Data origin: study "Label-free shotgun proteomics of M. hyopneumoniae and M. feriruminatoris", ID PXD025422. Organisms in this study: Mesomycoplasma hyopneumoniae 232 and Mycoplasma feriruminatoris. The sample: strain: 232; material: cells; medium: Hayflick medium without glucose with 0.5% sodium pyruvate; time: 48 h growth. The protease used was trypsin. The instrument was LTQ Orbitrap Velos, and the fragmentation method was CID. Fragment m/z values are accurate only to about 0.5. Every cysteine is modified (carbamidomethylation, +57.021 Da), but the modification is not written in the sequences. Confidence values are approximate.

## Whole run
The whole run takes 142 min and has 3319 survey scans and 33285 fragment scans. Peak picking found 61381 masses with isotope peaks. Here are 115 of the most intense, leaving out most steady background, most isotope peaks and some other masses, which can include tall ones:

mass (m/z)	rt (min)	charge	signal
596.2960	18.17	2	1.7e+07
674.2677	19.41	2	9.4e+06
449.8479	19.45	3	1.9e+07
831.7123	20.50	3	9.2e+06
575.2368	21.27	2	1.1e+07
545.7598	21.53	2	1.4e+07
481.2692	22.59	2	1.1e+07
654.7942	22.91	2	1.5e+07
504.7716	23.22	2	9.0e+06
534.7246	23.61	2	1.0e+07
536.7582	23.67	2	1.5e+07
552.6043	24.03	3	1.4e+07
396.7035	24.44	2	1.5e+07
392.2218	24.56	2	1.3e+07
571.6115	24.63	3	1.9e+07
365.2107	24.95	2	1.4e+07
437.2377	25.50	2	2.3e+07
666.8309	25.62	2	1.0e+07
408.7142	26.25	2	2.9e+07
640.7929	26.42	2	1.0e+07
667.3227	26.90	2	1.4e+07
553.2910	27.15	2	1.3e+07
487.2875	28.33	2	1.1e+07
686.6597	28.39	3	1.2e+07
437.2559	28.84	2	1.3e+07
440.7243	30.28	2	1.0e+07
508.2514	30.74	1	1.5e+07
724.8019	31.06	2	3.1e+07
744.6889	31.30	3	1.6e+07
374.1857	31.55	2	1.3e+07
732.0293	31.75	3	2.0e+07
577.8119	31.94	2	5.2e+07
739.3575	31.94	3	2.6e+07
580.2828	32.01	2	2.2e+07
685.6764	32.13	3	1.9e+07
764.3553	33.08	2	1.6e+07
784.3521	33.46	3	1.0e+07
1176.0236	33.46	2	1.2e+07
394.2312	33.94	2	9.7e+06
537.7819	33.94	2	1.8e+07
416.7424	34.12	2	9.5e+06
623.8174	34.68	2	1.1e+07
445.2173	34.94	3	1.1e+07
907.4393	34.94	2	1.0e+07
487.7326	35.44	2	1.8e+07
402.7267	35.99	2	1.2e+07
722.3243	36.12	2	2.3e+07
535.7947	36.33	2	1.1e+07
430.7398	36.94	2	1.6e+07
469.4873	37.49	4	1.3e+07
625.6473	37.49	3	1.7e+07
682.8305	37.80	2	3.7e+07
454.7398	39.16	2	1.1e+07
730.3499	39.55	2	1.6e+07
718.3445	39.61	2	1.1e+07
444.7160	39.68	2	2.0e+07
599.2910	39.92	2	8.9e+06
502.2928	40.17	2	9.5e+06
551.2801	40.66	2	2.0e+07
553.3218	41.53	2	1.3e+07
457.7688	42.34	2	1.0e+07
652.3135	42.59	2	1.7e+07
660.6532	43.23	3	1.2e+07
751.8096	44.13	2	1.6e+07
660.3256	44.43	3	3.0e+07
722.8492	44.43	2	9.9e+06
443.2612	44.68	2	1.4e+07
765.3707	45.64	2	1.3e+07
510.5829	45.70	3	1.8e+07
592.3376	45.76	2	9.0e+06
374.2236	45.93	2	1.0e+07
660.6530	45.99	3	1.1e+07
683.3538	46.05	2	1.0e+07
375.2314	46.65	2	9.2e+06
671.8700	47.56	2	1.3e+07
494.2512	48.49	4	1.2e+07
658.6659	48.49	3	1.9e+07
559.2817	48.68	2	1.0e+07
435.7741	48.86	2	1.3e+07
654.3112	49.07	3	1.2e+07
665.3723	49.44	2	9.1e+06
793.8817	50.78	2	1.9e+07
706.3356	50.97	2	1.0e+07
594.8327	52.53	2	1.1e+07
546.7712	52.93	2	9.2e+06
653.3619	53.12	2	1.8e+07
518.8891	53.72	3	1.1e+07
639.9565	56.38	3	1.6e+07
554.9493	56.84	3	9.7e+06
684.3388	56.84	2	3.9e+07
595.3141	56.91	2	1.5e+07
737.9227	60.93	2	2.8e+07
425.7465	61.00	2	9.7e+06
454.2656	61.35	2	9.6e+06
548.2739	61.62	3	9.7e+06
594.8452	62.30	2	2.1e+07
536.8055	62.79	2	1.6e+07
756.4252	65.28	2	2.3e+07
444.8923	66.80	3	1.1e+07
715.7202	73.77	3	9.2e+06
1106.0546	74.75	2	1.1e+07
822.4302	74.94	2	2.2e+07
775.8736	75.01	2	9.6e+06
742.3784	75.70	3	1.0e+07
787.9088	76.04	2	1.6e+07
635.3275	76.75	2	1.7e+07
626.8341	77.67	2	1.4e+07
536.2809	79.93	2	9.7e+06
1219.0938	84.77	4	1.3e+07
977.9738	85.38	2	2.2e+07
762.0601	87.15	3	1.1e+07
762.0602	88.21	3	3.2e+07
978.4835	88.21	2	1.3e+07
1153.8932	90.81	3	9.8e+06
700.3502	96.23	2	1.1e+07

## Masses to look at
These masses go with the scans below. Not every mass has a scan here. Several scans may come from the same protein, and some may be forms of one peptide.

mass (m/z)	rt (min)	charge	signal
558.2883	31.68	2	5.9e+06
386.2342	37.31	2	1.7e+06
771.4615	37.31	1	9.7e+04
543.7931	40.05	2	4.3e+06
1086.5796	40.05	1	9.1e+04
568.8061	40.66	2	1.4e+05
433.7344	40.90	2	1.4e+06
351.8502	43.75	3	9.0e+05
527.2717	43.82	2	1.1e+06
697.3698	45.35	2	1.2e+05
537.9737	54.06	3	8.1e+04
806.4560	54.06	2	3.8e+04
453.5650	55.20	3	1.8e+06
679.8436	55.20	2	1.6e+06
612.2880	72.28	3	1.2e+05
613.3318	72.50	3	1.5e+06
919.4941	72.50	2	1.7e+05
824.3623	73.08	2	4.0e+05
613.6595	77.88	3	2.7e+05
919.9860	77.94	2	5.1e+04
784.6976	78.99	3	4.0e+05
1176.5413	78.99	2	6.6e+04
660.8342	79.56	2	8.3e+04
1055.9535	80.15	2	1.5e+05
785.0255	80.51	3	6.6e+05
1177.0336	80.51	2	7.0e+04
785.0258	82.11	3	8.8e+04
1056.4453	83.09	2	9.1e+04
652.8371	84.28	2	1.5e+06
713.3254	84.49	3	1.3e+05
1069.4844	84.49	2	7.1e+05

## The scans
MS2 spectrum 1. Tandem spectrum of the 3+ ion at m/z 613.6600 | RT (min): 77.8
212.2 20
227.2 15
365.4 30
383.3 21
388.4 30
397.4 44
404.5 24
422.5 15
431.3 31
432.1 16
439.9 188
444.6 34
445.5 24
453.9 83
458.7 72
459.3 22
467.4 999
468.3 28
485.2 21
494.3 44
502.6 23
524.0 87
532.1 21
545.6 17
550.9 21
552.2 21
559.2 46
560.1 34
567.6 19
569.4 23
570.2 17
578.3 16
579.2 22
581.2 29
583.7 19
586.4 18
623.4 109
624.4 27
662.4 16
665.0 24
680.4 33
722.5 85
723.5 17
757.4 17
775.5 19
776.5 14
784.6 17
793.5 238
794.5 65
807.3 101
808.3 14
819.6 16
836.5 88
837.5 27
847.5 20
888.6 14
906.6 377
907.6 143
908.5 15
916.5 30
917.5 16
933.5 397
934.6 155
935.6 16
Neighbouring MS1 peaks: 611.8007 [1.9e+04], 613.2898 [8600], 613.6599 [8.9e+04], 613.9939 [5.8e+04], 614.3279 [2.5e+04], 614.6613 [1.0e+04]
Proposed peptide: LLVHN(deam)SQLPNVEEFAK
How sure: 0.90
Also possible: LLVHNSQ(deam)LPNVEEFAK - 0.05
These differ only in where the modification sits.
From: Uncharacterized protein (mhp385, Q600R9, Mesomycoplasma hyopneumoniae)
Labelled peaks, taking the likeliest candidate: y3 365.4 | b7^2 397.4 | b8^2 453.9 | y8^2 467.4 | y4 494.3 | b9^2 502.6 | y9^2 524.0 | y5 623.4 | y5 M+1 624.4 | y6 722.5 | y6 M+1 723.5 | b7 793.5 | b7 M+1 794.5 | y14^2 807.3 | y7 836.5 | y7 M+1 837.5 | b8 906.6 | b8 M+1 907.6 | y8-NH3 916.5 | y8-NH3 M+1 917.5 | y8 933.5 | y8 M+1 934.6

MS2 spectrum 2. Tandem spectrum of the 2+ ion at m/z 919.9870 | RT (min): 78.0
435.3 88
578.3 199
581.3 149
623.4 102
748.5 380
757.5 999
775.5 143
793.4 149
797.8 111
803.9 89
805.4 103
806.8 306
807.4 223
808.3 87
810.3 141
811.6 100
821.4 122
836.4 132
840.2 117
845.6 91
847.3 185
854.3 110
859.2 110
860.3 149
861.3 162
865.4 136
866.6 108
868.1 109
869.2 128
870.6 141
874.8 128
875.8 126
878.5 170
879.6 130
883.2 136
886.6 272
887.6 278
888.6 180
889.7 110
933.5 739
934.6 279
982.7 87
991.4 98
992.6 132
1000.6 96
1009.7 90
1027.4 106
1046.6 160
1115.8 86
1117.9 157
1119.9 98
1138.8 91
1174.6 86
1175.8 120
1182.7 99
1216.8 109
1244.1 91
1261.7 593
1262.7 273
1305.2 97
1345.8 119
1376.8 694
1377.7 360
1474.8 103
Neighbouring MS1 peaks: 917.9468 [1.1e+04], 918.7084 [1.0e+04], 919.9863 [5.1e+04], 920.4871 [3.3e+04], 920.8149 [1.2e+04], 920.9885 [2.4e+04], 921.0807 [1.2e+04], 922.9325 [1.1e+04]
The same neutral mass as scan 1, at another charge and at about the same time. Shared peaks include scan 1's b7, y5, y7, y8 and y14^2.
Proposed peptide: LLVHN(deam)SQLPNVEEFAK
How sure: 0.98
From: Uncharacterized protein (mhp385, Q600R9, Mesomycoplasma hyopneumoniae)
Labelled peaks: a4 435.3 | b5 578.3 | y5 623.4 | y13-H2O^2 748.5 | y13^2 757.5 | b7-H2O 775.5 | b7 793.4 | y14^2 806.8 | y7 836.4 | y8 933.5 | y8 M+1 934.6 | y9 1046.6 | y10 1174.6 | b11 1216.8 | y11 1261.7 | y11 M+1 1262.7 | b12 1345.8 | y12 1376.8 | y12 M+1 1377.7 | b13 1474.8

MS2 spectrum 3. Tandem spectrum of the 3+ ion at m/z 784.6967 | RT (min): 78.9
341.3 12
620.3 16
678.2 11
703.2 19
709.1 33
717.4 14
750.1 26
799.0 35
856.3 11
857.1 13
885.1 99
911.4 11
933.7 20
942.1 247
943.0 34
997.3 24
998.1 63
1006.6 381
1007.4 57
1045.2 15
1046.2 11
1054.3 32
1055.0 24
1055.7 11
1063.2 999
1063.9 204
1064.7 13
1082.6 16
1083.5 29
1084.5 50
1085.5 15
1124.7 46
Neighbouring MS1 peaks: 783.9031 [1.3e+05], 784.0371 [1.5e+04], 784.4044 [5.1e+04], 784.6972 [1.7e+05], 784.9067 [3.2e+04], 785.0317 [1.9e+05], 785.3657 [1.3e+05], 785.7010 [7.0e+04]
Proposed peptide: NILENGDYYGYEFNEDRLK
How sure: 0.90
From: Uncharacterized protein (mhp385, Q600R9, Mesomycoplasma hyopneumoniae)
Labelled peaks: y12^2 799.0 | y14^2 885.1 | y15^2 942.1 | y16^2 1006.6 | y17^2 1063.2

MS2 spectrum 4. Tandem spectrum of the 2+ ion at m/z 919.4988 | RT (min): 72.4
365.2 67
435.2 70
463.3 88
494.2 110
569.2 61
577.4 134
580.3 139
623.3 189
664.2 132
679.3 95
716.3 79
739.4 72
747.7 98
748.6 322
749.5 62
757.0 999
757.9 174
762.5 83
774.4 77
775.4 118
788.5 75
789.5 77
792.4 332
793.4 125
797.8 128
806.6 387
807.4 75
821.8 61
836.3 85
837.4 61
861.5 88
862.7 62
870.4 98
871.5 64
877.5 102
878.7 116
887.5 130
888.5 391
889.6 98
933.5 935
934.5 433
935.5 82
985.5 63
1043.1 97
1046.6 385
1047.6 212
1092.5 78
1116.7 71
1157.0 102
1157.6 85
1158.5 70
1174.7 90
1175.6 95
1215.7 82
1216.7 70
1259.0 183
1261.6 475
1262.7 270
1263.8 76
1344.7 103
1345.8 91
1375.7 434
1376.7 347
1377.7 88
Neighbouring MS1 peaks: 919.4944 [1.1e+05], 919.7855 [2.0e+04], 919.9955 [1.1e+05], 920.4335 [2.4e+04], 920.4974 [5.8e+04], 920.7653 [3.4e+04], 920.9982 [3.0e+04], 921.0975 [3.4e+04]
Relative to scan 1, the neutral mass is about 0.98 Da lighter. Recurring here: that scan's y3, y4, y5, y7 and y8.
Proposed peptide: LLVHNSQLPNVEEFAK
How sure: 0.99
From: Uncharacterized protein (mhp385, Q600R9, Mesomycoplasma hyopneumoniae)
Labelled peaks: y3 365.2 | a4 435.2 | b4 463.3 | y4 494.2 | b5 577.4 | y5 623.3 | y13^2 757.0 | b7-H2O 774.4 | b7-NH3 775.4 | b7 792.4 | b7 M+1 793.4 | y14^2 806.6 | y7 836.3 | a8 877.5 | b8-H2O 887.5 | b8-NH3 888.5 | b8-NH3 M+1 889.6 | y8 933.5 | y8 M+1 934.5 | b9-NH3 985.5 | y9 1046.6 | y9 M+1 1047.6 | b10 1116.7 | y10-NH3 1157.6 | y10-NH3 M+1 1158.5 | y10 1174.7 | b11 1215.7 | b11 M+1 1216.7 | y11 1261.6 | y11 M+1 1262.7 | b12 1344.7 | b12 M+1 1345.8 | y12 1375.7 | y12 M+1 1376.7

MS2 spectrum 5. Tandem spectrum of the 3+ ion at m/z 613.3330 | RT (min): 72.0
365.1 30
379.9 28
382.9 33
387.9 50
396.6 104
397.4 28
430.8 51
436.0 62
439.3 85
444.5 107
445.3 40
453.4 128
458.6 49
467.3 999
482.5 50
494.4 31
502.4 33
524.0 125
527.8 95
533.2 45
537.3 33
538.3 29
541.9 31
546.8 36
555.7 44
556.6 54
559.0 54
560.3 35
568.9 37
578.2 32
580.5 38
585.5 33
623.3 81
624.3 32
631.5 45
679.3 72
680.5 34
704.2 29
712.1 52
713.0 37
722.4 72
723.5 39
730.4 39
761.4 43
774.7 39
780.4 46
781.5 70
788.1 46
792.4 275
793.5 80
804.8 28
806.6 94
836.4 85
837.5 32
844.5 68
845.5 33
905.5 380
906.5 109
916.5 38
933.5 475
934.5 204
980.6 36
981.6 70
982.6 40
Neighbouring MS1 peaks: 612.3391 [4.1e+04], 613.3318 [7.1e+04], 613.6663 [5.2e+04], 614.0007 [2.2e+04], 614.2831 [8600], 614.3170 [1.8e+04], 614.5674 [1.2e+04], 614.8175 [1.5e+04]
Same neutral mass as scan 4, at another charge and at about the same time. Shared peaks include scan 4's b7, y3, y5, y7, y8 and y14^2.
Proposed peptide: LLVHNSQLPNVEEFAK
How sure: 0.99
From: Uncharacterized protein (mhp385, Q600R9, Mesomycoplasma hyopneumoniae)
Labelled peaks: y3 365.1 | b7^2 396.6 | b8-H2O^2 444.5 | b8^2 453.4 | y8^2 467.3 | y9^2 524.0 | y5 623.3 | y5 M+1 624.3 | y6 722.4 | y6 M+1 723.5 | b7 792.4 | b7 M+1 793.5 | y14^2 806.6 | y7 836.4 | y7 M+1 837.5 | b8 905.5 | b8 M+1 906.5 | y8 933.5 | y8 M+1 934.5

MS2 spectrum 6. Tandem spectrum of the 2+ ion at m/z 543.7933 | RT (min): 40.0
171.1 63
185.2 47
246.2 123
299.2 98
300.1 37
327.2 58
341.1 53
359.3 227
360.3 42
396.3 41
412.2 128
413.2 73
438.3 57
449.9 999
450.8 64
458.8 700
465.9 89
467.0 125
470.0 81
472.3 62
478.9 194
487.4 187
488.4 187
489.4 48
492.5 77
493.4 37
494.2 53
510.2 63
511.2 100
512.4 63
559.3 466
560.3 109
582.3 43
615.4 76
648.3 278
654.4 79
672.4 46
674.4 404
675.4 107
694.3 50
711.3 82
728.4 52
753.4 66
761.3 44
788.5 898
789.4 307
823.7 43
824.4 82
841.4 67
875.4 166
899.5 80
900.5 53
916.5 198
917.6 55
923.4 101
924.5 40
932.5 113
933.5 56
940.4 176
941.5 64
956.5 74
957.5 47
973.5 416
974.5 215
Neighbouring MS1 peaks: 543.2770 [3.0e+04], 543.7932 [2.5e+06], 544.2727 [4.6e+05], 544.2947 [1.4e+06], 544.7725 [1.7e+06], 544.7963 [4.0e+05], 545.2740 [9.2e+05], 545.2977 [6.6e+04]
Proposed peptide: LGQNDAELVK
How sure: 0.99
From: Uncharacterized protein (mhp385, Q600R9, Mesomycoplasma hyopneumoniae)
Labelled peaks: b2 171.1 | y2 246.2 | b3 299.2 | y3 359.3 | y3 M+1 360.3 | b4-NH3 396.3 | b4 413.2 | y8-H2O^2 449.9 | y8^2 458.8 | y9^2 487.4 | b5-H2O 510.2 | b5-NH3 511.2 | y5 559.3 | y5 M+1 560.3 | b6-NH3 582.3 | y6 674.4 | y6 M+1 675.4 | b7-NH3 711.3 | b7 728.4 | y7 788.5 | y7 M+1 789.4 | b8-NH3 824.4 | b8 841.4 | y8 916.5 | y8 M+1 917.6 | b9-NH3 923.4 | b9-NH3 M+1 924.5 | b9 940.4 | b9 M+1 941.5 | y9-NH3 956.5 | y9-NH3 M+1 957.5 | y9 973.5 | y9 M+1 974.5

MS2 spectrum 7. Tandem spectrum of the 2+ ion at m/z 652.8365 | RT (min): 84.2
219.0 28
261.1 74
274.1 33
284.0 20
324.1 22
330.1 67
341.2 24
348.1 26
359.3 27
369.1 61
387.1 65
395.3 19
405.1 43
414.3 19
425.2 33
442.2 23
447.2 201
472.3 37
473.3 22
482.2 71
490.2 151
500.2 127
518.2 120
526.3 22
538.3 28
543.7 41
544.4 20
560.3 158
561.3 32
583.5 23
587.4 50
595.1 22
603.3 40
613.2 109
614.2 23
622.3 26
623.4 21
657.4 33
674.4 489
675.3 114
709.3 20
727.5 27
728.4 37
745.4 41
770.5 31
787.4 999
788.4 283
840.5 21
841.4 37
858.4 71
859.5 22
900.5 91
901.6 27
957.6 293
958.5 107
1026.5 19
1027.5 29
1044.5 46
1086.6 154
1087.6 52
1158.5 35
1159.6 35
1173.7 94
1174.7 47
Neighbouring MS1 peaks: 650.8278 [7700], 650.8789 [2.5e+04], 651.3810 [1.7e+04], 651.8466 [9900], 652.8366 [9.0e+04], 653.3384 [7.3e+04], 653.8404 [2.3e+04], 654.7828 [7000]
Proposed peptide: MSEGIINLWNK
How sure: 0.99
From: Uncharacterized protein (mhp385, Q600R9, Mesomycoplasma hyopneumoniae)
Labelled peaks: b2 219.0 | y2 261.1 | b3-H2O 330.1 | b3 348.1 | b4-H2O 387.1 | b4 405.1 | y3 447.2 | a5 490.2 | b5-H2O 500.2 | b5 518.2 | y4 560.3 | y4 M+1 561.3 | y10^2 587.4 | a6 603.3 | b6-H2O 613.2 | b6-H2O M+1 614.2 | y5-NH3 657.4 | y5 674.4 | y5 M+1 675.3 | b7-NH3 728.4 | b7 745.4 | y6-NH3 770.5 | y6 787.4 | y6 M+1 788.4 | b8-H2O 840.5 | b8-NH3 841.4 | b8 858.4 | b8 M+1 859.5 | y7 900.5 | y7 M+1 901.6 | y8 957.6 | y8 M+1 958.5 | b9-H2O 1026.5 | b9-NH3 1027.5 | b9 1044.5 | y9 1086.6 | y9 M+1 1087.6 | b10 1158.5 | y10 1173.7 | y10 M+1 1174.7

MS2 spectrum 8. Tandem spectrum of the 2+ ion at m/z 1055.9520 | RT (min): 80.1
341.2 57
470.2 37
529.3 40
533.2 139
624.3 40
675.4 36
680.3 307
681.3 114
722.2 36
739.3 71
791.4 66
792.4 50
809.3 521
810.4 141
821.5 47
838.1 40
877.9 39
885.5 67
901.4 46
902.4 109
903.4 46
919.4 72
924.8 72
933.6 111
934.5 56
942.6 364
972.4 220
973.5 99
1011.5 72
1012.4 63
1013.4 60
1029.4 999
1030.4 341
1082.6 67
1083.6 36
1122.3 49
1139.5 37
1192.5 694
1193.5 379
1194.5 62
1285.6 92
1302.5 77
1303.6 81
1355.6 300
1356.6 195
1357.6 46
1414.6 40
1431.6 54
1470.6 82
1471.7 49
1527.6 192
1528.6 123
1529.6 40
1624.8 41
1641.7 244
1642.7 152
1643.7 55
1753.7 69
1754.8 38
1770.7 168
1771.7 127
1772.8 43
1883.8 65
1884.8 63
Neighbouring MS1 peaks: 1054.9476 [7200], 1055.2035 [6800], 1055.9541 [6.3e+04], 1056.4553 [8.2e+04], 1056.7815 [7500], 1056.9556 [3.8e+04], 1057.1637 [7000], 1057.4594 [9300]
Proposed peptide: NILENGDYYGYEFNEDR
How sure: 0.99
From: Uncharacterized protein (mhp385, Q600R9, Mesomycoplasma hyopneumoniae)
Labelled peaks: b3 341.2 | b4 470.2 | y4 533.2 | b6-NH3 624.3 | y5 680.3 | y5 M+1 681.3 | b7-NH3 739.3 | y6-H2O 791.4 | y6 809.3 | y6 M+1 810.4 | y13^2 821.5 | b8-H2O 901.4 | b8-NH3 902.4 | b8-NH3 M+1 903.4 | b8 919.4 | y15-H2O^2 933.6 | y15^2 942.6 | y7 972.4 | y7 M+1 973.5 | y8-H2O 1011.5 | y8 1029.4 | y8 M+1 1030.4 | b9 1082.6 | b9 M+1 1083.6 | b10 1139.5 | y9 1192.5 | y9 M+1 1193.5 | b11-NH3 1285.6 | b11 1302.5 | y10 1355.6 | y10 M+1 1356.6 | b12-NH3 1414.6 | b12 1431.6 | y11 1470.6 | y11 M+1 1471.7 | y12 1527.6 | y12 M+1 1528.6 | y13 1641.7 | y13 M+1 1642.7 | y14-NH3 1753.7 | y14-NH3 M+1 1754.8 | y14 1770.7 | y14 M+1 1771.7 | y15 1883.8 | y15 M+1 1884.8

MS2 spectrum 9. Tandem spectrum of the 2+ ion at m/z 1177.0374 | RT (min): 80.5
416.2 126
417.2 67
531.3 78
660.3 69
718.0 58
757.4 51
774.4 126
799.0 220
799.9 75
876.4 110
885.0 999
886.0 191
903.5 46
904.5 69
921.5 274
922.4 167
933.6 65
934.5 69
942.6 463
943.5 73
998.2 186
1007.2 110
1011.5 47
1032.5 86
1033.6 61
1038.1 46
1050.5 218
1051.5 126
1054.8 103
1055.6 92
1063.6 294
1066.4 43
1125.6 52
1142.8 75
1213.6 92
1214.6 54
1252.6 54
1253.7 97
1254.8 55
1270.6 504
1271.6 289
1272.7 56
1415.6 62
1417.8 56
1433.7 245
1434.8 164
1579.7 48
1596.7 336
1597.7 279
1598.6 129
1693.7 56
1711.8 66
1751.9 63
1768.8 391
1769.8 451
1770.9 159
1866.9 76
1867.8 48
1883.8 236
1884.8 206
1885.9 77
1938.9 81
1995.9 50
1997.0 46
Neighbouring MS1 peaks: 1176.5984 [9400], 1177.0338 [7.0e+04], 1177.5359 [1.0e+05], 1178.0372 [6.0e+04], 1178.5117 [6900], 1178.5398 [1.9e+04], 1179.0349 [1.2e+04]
Relative to scan 3, the neutral mass is about 0.99 Da heavier. The peaks in common include that scan's y12^2, y14^2, y15^2 and y17^2.
Proposed peptide: NILEN(deam)GDYYGYEFNEDRLK
How sure: 0.99
From: Uncharacterized protein (mhp385, Q600R9, Mesomycoplasma hyopneumoniae)
Labelled peaks: y3 416.2 | y4 531.3 | y5 660.3 | y6 774.4 | y12^2 799.0 | y14^2 885.0 | y7-NH3 904.5 | y7 921.5 | y7 M+1 922.4 | y15-H2O^2 933.6 | y15^2 942.6 | y16-H2O^2 998.2 | y16^2 1007.2 | y8-H2O 1032.5 | y8 1050.5 | y8 M+1 1051.5 | y17^2 1063.6 | b9-NH3 1066.4 | y9 1213.6 | y9 M+1 1214.6 | y10-H2O 1252.6 | y10-NH3 1253.7 | y10-NH3 M+1 1254.8 | y10 1270.6 | y10 M+1 1271.6 | y11 1433.7 | y11 M+1 1434.8 | y12 1596.7 | y12 M+1 1597.7 | b14 1693.7 | y13 1711.8 | y14 1768.8 | y14 M+1 1769.8 | y15-NH3 1866.9 | y15-NH3 M+1 1867.8 | y15 1883.8 | y15 M+1 1884.8 | y16-NH3 1995.9 | y16-NH3 M+1 1997.0

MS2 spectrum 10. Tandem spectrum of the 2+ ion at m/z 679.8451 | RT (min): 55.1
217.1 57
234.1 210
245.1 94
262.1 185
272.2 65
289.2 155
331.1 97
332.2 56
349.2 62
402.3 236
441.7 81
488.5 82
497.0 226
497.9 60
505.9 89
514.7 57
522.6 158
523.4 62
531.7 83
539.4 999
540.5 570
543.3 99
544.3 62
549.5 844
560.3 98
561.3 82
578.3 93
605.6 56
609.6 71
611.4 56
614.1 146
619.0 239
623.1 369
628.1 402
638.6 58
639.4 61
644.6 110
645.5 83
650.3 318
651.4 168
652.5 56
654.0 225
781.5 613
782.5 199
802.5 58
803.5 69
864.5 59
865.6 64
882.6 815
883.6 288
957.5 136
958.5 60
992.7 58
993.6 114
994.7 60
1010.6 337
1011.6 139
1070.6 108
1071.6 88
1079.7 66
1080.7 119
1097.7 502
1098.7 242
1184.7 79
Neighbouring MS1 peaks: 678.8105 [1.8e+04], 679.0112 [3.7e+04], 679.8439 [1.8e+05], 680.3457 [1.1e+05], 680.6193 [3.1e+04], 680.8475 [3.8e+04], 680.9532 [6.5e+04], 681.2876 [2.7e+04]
Proposed peptide: NFSQTIEHLNR
How sure: 0.99
From: Uncharacterized protein (mhp385, Q600R9, Mesomycoplasma hyopneumoniae)
Labelled peaks: a2 234.1 | b2-NH3 245.1 | b2 262.1 | y2-NH3 272.2 | y2 289.2 | b3-H2O 331.1 | b3 349.2 | y3 402.3 | y8-H2O^2 497.0 | y8^2 505.9 | y4 539.4 | y9^2 549.5 | b5-H2O 560.3 | b5 578.3 | y10^2 623.1 | y6 781.5 | y6 M+1 782.5 | b7-H2O 802.5 | b7-NH3 803.5 | y7-H2O 864.5 | y7-NH3 865.6 | y7 882.6 | y7 M+1 883.6 | b8 957.5 | b8 M+1 958.5 | y8-H2O 992.7 | y8-NH3 993.6 | y8-NH3 M+1 994.7 | y8 1010.6 | y8 M+1 1011.6 | b9 1070.6 | b9 M+1 1071.6 | y9-H2O 1079.7 | y9-NH3 1080.7 | y9 1097.7 | y9 M+1 1098.7 | b10 1184.7

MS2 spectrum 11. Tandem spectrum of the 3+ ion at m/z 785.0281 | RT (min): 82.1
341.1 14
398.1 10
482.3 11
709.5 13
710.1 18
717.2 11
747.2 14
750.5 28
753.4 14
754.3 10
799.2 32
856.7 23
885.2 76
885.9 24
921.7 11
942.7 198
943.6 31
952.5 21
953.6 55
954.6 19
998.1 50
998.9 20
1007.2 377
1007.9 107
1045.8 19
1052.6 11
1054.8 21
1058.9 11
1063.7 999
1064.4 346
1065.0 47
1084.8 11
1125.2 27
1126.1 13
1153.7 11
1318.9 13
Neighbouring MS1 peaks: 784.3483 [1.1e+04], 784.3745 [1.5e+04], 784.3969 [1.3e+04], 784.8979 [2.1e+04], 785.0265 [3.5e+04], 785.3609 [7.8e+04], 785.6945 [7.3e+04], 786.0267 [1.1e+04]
Same neutral mass as scan 9, in a different charge state, but 2 min later. Recurring here: that scan's y12^2, y14^2, y15^2, y16^2 and y17^2.
Proposed peptide: NILEN(deam)GDYYGYEFNEDRLK
How sure: 0.75
Also possible: none of these - 0.25
From: Uncharacterized protein (mhp385, Q600R9, Mesomycoplasma hyopneumoniae), if the peptide is right
Labelled peaks: y12^2 799.2 | y13^2 856.7 | y14^2 885.2 | y15^2 942.7 | y16-H2O^2 998.1 | y16^2 1007.2 | y17^2 1063.7

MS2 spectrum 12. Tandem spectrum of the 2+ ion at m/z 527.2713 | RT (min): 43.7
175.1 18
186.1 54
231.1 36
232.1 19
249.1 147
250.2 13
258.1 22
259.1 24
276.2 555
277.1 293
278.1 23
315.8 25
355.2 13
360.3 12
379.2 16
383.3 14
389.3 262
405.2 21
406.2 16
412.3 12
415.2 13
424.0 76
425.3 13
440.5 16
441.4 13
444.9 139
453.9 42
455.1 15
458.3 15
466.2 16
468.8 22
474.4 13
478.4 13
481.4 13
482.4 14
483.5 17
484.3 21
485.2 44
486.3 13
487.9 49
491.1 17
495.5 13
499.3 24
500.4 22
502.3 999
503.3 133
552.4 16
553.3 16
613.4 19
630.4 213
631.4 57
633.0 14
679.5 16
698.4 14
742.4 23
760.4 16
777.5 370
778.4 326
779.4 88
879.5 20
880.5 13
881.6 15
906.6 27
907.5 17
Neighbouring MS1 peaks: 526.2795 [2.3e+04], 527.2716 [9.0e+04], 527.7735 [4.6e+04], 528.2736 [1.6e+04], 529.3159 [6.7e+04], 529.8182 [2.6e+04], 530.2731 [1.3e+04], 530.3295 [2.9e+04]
Proposed peptide: FEFKPETR
How sure: 0.99
From: Uncharacterized protein (mhp385, Q600R9, Mesomycoplasma hyopneumoniae)
Labelled peaks: a2 249.1 | y2-H2O 258.1 | y2 276.2 | b2 277.1 | y5^2 315.8 | y6^2 389.3 | y3 405.2 | y7-H2O^2 444.9 | y7^2 453.9 | y4-H2O 484.3 | y4-NH3 485.2 | y4-NH3 M+1 486.3 | y4 502.3 | y4 M+1 503.3 | y5 630.4 | y6 777.5 | y7 906.6 | y7 M+1 907.5

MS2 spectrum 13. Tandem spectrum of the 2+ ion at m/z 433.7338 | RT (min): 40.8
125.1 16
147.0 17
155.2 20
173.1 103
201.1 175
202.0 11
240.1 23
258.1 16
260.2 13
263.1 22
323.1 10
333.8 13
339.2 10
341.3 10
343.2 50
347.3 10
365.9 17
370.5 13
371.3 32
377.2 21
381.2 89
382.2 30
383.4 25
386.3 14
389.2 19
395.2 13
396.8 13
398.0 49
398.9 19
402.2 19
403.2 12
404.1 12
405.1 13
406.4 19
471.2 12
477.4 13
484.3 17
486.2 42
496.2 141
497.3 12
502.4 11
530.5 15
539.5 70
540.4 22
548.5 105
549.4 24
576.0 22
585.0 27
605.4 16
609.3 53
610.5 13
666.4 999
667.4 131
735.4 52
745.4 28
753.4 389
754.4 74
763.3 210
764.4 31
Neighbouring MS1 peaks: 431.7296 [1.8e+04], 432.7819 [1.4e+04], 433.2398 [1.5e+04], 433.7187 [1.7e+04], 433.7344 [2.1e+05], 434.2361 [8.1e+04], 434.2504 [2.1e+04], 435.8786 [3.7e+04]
Proposed peptide: LSGIDYAK
How sure: 0.99
From: Uncharacterized protein (mhp385, Q600R9, Mesomycoplasma hyopneumoniae)
Labelled peaks: a2 173.1 | b2 201.1 | a4 343.2 | b4 371.3 | y7^2 377.2 | y3 381.2 | y3 M+1 382.2 | b5 486.2 | y4 496.2 | y4 M+1 497.3 | y5 609.3 | y5 M+1 610.5 | y6 666.4 | y6 M+1 667.4 | y7-H2O 735.4 | y7 753.4 | y7 M+1 754.4

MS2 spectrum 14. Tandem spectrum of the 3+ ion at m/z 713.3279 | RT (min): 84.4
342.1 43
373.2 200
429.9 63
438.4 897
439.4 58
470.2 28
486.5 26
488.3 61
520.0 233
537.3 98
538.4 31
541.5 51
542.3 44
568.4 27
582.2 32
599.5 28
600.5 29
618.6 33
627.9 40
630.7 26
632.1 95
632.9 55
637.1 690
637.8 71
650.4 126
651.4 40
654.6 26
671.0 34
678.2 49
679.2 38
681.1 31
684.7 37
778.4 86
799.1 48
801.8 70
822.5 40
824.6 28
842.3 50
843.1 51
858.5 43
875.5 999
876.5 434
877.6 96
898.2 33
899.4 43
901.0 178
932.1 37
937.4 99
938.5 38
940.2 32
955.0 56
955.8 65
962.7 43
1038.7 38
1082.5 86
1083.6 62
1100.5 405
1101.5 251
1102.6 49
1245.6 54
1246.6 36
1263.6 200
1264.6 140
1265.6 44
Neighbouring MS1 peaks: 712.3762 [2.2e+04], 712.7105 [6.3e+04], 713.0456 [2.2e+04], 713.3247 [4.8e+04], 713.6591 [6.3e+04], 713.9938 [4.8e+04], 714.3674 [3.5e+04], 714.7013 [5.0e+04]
Proposed peptide: ITEFSEDDYYPQINFEK
How sure: 0.99
From: Uncharacterized protein (mhp385, Q600R9, Mesomycoplasma hyopneumoniae)
Labelled peaks: y7^2 438.4 | y8^2 520.0 | y4 537.3 | y4 M+1 538.4 | b10^2 632.1 | y5 650.4 | y5 M+1 651.4 | y6 778.4 | b7 822.5 | y13^2 824.6 | y7 875.5 | y7 M+1 876.5 | y14^2 898.2 | b15^2 932.1 | b8 937.4 | b8 M+1 938.5 | y8 1038.7 | b9-H2O 1082.5 | b9-H2O M+1 1083.6 | b9 1100.5 | b9 M+1 1101.5 | b10 1263.6 | b10 M+1 1264.6

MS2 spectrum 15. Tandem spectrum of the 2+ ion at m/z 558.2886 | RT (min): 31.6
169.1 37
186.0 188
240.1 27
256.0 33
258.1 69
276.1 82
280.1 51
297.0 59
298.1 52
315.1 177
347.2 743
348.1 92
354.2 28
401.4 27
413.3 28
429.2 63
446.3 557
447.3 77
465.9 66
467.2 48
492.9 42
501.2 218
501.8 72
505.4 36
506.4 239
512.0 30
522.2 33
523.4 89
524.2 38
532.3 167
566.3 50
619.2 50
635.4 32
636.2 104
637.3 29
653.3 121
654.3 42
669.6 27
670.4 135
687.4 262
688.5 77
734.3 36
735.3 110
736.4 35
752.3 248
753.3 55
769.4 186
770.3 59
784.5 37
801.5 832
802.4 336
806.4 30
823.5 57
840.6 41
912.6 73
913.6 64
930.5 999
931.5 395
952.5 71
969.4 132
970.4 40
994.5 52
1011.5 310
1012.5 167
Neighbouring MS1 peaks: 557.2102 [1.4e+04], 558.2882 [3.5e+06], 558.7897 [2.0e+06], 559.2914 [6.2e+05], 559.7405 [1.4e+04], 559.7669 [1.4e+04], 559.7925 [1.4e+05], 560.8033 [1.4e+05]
Proposed peptide: NAENQIVAEK
How sure: 0.99
From: Uncharacterized protein (mhp385, Q600R9, Mesomycoplasma hyopneumoniae)
Labelled peaks: b2-NH3 169.1 | b2 186.0 | y2-H2O 258.1 | y2 276.1 | y5^2 280.1 | b3-H2O 297.0 | b3 315.1 | y3 347.2 | y4 446.3 | y4 M+1 447.3 | y8^2 465.9 | y9^2 501.2 | b6-NH3 653.3 | b6-NH3 M+1 654.3 | y6-NH3 or b6 670.4 | y6 687.4 | y6 M+1 688.5 | b7-NH3 752.3 | b7-NH3 M+1 753.3 | b7 769.4 | b7 M+1 770.3 | y7-NH3 784.5 | y7 801.5 | y7 M+1 802.4 | b8-NH3 823.5 | y8 930.5 | y8 M+1 931.5 | b9-NH3 952.5 | b9 969.4 | b9 M+1 970.4

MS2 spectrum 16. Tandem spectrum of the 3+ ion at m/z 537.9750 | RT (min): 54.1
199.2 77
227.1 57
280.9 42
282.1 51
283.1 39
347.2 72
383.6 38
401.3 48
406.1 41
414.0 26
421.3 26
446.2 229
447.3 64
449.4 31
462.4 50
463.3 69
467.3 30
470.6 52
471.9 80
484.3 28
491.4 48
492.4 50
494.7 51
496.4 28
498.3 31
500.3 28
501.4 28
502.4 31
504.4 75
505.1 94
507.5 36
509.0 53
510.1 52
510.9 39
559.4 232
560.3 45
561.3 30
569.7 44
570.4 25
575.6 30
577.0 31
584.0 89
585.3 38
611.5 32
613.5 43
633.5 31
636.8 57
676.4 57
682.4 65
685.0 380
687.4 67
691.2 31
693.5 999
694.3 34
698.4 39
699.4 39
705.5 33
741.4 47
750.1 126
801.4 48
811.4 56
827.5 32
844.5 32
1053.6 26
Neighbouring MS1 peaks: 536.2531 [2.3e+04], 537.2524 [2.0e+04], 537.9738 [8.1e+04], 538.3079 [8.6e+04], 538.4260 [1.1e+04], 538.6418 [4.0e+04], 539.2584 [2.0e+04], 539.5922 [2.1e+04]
Against scan 15, the neutral mass is about 496.34 Da heavier. Shared peaks include scan 15's y3, y4, y6, y7 and y9^2. Moved by the same mass: scan 15's b2 to 682.4 (b6 here), b3 to 811.4 (b7 here).
Proposed peptide: IILRN(deam)AENQIVAEK
How sure: 0.98
From: Uncharacterized protein (mhp385, Q600R9, Mesomycoplasma hyopneumoniae)
Labelled peaks: a2 199.2 | b2 227.1 | y3 347.2 | y7^2 401.3 | y4 446.2 | y4 M+1 447.3 | b8^2 463.3 | b4 496.4 | y9^2 501.4 | y5 559.4 | y5 M+1 560.3 | b10^2 584.0 | b5 611.5 | y11^2 636.8 | b6 682.4 | y6 687.4 | y12^2 693.5 | y13^2 750.1 | y7 801.4 | b7 811.4 | b9 1053.6

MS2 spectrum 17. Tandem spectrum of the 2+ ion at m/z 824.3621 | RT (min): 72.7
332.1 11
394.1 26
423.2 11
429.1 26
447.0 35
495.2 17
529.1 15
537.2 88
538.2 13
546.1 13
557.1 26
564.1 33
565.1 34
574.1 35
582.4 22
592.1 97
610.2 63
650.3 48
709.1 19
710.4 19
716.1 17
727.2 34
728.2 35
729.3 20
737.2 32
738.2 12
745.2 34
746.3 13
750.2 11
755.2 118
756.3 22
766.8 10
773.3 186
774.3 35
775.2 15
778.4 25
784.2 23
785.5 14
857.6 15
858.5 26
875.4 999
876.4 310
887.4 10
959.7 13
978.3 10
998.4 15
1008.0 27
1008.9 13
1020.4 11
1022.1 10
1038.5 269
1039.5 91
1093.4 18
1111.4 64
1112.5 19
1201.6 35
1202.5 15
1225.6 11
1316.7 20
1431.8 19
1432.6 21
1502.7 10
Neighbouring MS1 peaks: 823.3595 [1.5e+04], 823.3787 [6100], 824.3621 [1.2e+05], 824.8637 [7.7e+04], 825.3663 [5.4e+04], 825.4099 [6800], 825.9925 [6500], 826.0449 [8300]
Against scan 14, the neutral mass is about 490.25 Da lighter. Recurring here: that scan's y4, y5, y6, y7 and y8. Moved by the same mass: that scan's b8 to 447.0 (b4 here), b9 to 610.2 (b5 here), b10 to 773.3 (b6 here).
Proposed peptide: SEDDYYPQINFEK
How sure: 0.99
From: Uncharacterized protein (mhp385, Q600R9, Mesomycoplasma hyopneumoniae)
Labelled peaks: b4-H2O 429.1 | b4 447.0 | y4 537.2 | y4 M+1 538.2 | a5 582.4 | b5-H2O 592.1 | b5 610.2 | y5 650.3 | a6 745.2 | b6-H2O 755.2 | b6-H2O M+1 756.3 | b6 773.3 | b6 M+1 774.3 | y6 778.4 | y7-NH3 858.5 | y7 875.4 | y7 M+1 876.4 | y8 1038.5 | y8 M+1 1039.5 | b9 1111.4 | b9 M+1 1112.5 | y9 1201.6 | y9 M+1 1202.5 | y10 1316.7

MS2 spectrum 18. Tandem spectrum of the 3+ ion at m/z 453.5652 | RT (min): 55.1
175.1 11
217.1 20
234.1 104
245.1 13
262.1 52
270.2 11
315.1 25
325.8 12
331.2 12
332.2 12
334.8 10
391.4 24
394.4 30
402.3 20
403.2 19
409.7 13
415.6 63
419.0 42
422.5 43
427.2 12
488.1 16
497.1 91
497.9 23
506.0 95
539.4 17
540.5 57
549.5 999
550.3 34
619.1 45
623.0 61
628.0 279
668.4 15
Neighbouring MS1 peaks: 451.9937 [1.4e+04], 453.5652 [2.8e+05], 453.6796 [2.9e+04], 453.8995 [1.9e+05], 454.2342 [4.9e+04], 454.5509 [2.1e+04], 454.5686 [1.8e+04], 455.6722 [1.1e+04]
The same neutral mass as scan 10, in a different charge state and at about the same time. Shared peaks include scan 10's b2, y3, y8^2, y9^2 and y10^2.
Proposed peptide: NFSQTIEHLNR
How sure: 0.99
From: Uncharacterized protein (mhp385, Q600R9, Mesomycoplasma hyopneumoniae)
Labelled peaks: a2 234.1 | b2 262.1 | y6^2 391.4 | y3 402.3 | y8-H2O^2 or y8-NH3^2 497.1 | y8^2 506.0 | y9-H2O^2 540.5 | y9^2 549.5 | y10^2 623.0

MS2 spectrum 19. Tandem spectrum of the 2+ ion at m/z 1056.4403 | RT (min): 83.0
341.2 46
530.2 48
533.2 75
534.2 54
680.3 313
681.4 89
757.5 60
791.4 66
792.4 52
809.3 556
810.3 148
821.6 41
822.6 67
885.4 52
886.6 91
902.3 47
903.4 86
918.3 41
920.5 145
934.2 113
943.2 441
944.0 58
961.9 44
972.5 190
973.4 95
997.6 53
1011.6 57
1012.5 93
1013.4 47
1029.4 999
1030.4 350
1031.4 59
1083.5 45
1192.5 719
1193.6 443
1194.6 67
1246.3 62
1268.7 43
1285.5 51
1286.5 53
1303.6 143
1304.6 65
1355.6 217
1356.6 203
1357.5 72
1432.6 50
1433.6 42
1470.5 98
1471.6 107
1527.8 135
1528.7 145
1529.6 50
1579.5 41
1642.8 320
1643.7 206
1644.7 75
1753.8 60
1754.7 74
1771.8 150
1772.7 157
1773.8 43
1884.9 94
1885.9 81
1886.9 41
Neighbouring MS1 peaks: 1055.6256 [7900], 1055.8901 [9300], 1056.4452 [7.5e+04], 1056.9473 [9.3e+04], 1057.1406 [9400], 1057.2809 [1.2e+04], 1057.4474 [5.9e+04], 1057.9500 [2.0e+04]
Against scan 8, this peptide measures about 0.98 Da heavier. Shared peaks include that scan's y5, y6, y7, y8, y9, y10, y11 and y12.
Proposed peptide: NILEN(deam)GDYYGYEFNEDR
How sure: 0.90
From: Uncharacterized protein (mhp385, Q600R9, Mesomycoplasma hyopneumoniae)
Labelled peaks: b3 341.2 | y4 533.2 | y5 680.3 | y5 M+1 681.4 | b7 757.5 | y6-H2O 791.4 | y6 809.3 | y6 M+1 810.3 | y14^2 886.6 | b8-H2O 902.3 | b8-NH3 903.4 | b8 920.5 | y15-H2O^2 934.2 | y15^2 943.2 | y7 972.5 | y7 M+1 973.4 | y8-H2O 1011.6 | y8-NH3 1012.5 | y8-NH3 M+1 1013.4 | y8 1029.4 | y8 M+1 1030.4 | b9 1083.5 | y9 1192.5 | y9 M+1 1193.6 | b11-H2O 1285.5 | b11-NH3 1286.5 | b11 1303.6 | b11 M+1 1304.6 | y10 1355.6 | y10 M+1 1356.6 | b12 1432.6 | b12 M+1 1433.6 | y11 1470.5 | y11 M+1 1471.6 | y12 1527.8 | y12 M+1 1528.7 | y13 1642.8 | y13 M+1 1643.7 | y14-H2O 1753.8 | y14-NH3 1754.7 | y14 1771.8 | y14 M+1 1772.7 | y15 1884.9 | y15 M+1 1885.9

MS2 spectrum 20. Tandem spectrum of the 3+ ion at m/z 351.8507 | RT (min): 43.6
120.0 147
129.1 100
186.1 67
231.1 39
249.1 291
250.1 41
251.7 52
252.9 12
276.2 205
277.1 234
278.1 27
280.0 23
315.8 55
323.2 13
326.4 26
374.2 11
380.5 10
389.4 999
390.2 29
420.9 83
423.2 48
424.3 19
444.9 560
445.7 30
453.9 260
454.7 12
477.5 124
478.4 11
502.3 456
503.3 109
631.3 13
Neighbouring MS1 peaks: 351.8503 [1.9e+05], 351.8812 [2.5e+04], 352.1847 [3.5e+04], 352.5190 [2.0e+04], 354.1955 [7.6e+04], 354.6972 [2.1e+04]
Same neutral mass as scan 12, at another charge and at about the same time. The peaks in common include that scan's b2, y2, y4, y5^2, y6^2 and y7^2.
Proposed peptide: FEFKPETR
How sure: 0.99
From: Uncharacterized protein (mhp385, Q600R9, Mesomycoplasma hyopneumoniae)
Labelled peaks: F immonium 120.0 | a2 249.1 | y4^2 251.7 | y2 276.2 | b2 277.1 | y5^2 315.8 | y6^2 389.4 | y7-H2O^2 444.9 | y7^2 453.9 | y4 502.3 | y4 M+1 503.3

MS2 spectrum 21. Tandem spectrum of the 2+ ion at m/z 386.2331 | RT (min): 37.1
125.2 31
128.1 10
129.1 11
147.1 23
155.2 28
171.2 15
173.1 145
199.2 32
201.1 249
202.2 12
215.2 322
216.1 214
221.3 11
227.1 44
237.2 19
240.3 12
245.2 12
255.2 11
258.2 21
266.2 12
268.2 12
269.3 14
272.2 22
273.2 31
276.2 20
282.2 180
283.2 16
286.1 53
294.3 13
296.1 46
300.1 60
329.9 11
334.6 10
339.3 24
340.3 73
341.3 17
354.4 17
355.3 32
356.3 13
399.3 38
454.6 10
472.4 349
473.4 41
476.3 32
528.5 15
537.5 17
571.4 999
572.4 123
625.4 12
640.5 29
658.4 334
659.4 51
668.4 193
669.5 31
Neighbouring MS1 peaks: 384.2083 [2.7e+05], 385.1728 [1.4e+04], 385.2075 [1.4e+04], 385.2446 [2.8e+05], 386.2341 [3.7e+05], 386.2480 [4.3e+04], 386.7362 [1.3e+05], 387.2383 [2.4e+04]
Proposed peptide: LSVVPEK
How sure: 0.99
From: Uncharacterized protein (mhp385, Q600R9, Mesomycoplasma hyopneumoniae)
Labelled peaks: y1 147.1 | a2 173.1 | b2 201.1 | y2-H2O 258.2 | a3 272.2 | y2 276.2 | b3-H2O 282.2 | b3 300.1 | y3-H2O 355.3 | b4 399.3 | y4 472.4 | y4 M+1 473.4 | y5 571.4 | y5 M+1 572.4 | y6-H2O 640.5 | y6 658.4 | y6 M+1 659.4

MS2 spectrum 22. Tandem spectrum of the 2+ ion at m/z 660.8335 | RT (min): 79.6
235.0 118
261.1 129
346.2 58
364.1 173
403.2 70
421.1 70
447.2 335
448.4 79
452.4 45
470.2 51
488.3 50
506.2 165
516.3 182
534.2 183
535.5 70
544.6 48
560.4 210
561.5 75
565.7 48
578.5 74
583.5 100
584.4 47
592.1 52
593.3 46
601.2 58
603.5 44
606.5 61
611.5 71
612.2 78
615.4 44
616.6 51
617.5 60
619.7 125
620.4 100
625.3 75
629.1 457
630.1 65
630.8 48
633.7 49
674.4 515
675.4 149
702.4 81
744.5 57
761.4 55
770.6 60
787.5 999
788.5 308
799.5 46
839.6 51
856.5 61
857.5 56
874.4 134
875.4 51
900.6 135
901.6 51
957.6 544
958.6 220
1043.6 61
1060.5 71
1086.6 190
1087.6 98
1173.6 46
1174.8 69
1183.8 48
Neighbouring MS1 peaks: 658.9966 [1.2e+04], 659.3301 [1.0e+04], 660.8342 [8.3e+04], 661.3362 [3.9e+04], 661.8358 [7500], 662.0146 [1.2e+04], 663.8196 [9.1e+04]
Against scan 7, this peptide measures about 15.99 Da heavier. Recurring here: that scan's y3, y4, y5, y6, y7, y8, y9 and y10. Moved by the same mass: that scan's b2 to 235.0, b3 to 364.1, b4 to 421.1, b5 to 534.2, b7 to 761.4.
Proposed peptide: M(ox)SEGIINLWNK
How sure: 0.99
From: Uncharacterized protein (mhp385, Q600R9, Mesomycoplasma hyopneumoniae)
Labelled peaks: b2 235.0 | y2 261.1 | b3-H2O 346.2 | b3 364.1 | b4-H2O 403.2 | b4 421.1 | y3 447.2 | y3 M+1 448.4 | a5 506.2 | b5-H2O 516.3 | b5 534.2 | y4 560.4 | y4 M+1 561.5 | y5 674.4 | y5 M+1 675.4 | b7 761.4 | y6 787.5 | y6 M+1 788.5 | b8-H2O 856.5 | b8 874.4 | b8 M+1 875.4 | y7 900.6 | y7 M+1 901.6 | y8 957.6 | y8 M+1 958.6 | b9 1060.5 | y9 1086.6 | y9 M+1 1087.6 | y10 1173.6

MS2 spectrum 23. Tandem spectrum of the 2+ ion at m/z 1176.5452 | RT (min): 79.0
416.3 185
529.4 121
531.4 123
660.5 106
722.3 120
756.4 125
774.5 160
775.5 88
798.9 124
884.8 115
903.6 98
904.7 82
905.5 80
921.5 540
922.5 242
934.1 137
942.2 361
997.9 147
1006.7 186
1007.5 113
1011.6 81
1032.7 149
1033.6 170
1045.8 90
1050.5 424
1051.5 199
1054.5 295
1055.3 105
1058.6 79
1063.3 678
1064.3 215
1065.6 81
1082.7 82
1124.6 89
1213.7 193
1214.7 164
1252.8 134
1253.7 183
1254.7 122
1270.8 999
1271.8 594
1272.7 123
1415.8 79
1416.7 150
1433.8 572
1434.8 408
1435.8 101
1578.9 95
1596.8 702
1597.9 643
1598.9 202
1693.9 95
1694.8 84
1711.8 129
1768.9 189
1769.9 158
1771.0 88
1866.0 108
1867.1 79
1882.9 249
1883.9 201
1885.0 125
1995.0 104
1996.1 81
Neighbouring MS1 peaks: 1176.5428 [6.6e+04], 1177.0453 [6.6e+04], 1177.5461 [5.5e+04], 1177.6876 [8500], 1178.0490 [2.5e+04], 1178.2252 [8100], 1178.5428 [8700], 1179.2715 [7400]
The same neutral mass as scan 3, in a different charge state and at about the same time. The peaks in common include that scan's y12^2, y15^2, y16^2 and y17^2.
Proposed peptide: NILENGDYYGYEFNEDRLK
How sure: 0.99
From: Uncharacterized protein (mhp385, Q600R9, Mesomycoplasma hyopneumoniae)
Labelled peaks: y3 416.3 | y4 531.4 | y5 660.5 | b7 756.4 | y6 774.5 | y6 M+1 775.5 | y12^2 798.9 | y7-H2O 903.6 | y7 921.5 | y7 M+1 922.5 | y15^2 942.2 | y16^2 1006.7 | y8-H2O 1032.7 | y8-NH3 1033.6 | y8 1050.5 | y8 M+1 1051.5 | y17^2 1063.3 | b9-NH3 1065.6 | b9 1082.7 | y9 1213.7 | y9 M+1 1214.7 | y10-H2O 1252.8 | y10-NH3 1253.7 | y10-NH3 M+1 1254.7 | y10 1270.8 | y10 M+1 1271.8 | y11-H2O 1415.8 | y11-NH3 1416.7 | y11 1433.8 | y11 M+1 1434.8 | y12 1596.8 | y12 M+1 1597.9 | y13-H2O 1693.9 | y13 1711.8 | y14 1768.9 | y14 M+1 1769.9 | y15-NH3 1866.0 | y15-NH3 M+1 1867.1 | y15 1882.9 | y15 M+1 1883.9 | y16-NH3 1995.0 | y16-NH3 M+1 1996.1

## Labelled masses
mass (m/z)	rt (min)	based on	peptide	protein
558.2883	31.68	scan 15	NAENQIVAEK	mhp385
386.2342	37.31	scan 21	LSVVPEK	mhp385
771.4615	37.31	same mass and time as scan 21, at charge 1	LSVVPEK	mhp385
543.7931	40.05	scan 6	LGQNDAELVK	mhp385
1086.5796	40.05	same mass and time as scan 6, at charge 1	LGQNDAELVK	mhp385
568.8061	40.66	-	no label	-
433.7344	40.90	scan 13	LSGIDYAK	mhp385
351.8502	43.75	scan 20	FEFKPETR	mhp385
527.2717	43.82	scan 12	FEFKPETR	mhp385
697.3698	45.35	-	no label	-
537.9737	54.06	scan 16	IILRN(deam)AENQIVAEK	mhp385
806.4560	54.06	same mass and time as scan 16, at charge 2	IILRN(deam)AENQIVAEK	mhp385
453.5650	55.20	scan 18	NFSQTIEHLNR	mhp385
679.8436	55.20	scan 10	NFSQTIEHLNR	mhp385
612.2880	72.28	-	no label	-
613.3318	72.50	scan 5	LLVHNSQLPNVEEFAK	mhp385
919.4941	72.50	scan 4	LLVHNSQLPNVEEFAK	mhp385
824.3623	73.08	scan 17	SEDDYYPQINFEK	mhp385
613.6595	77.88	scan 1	LLVHN(deam)SQLPNVEEFAK (site uncertain)	mhp385
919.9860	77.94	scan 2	LLVHN(deam)SQLPNVEEFAK	mhp385
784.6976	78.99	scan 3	NILENGDYYGYEFNEDRLK	mhp385
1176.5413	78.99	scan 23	NILENGDYYGYEFNEDRLK	mhp385
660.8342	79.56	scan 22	M(ox)SEGIINLWNK	mhp385
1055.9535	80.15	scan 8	NILENGDYYGYEFNEDR	mhp385
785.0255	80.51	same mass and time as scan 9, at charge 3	NILEN(deam)GDYYGYEFNEDRLK	mhp385
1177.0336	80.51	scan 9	NILEN(deam)GDYYGYEFNEDRLK	mhp385
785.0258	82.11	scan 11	NILEN(deam)GDYYGYEFNEDRLK (uncertain)	mhp385, if the peptide is right
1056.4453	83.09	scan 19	NILEN(deam)GDYYGYEFNEDR	mhp385
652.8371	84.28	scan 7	MSEGIINLWNK	mhp385
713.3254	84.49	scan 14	ITEFSEDDYYPQINFEK	mhp385
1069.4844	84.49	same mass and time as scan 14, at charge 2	ITEFSEDDYYPQINFEK	mhp385

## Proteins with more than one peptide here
- Scans 1, 2, 3, 4, 5, 6, 7, 8, 9, 10, 12, 13, 14, 15, 16, 17, 18, 19, 20, 21, 22 and 23: 13 peptides of Uncharacterized protein (mhp385, Q600R9, Mesomycoplasma hyopneumoniae). These scans cover residues 338-354, 406-413, 446-480, 487-494 and 522-574 of its 988 residues. Scan 11 may belong here too.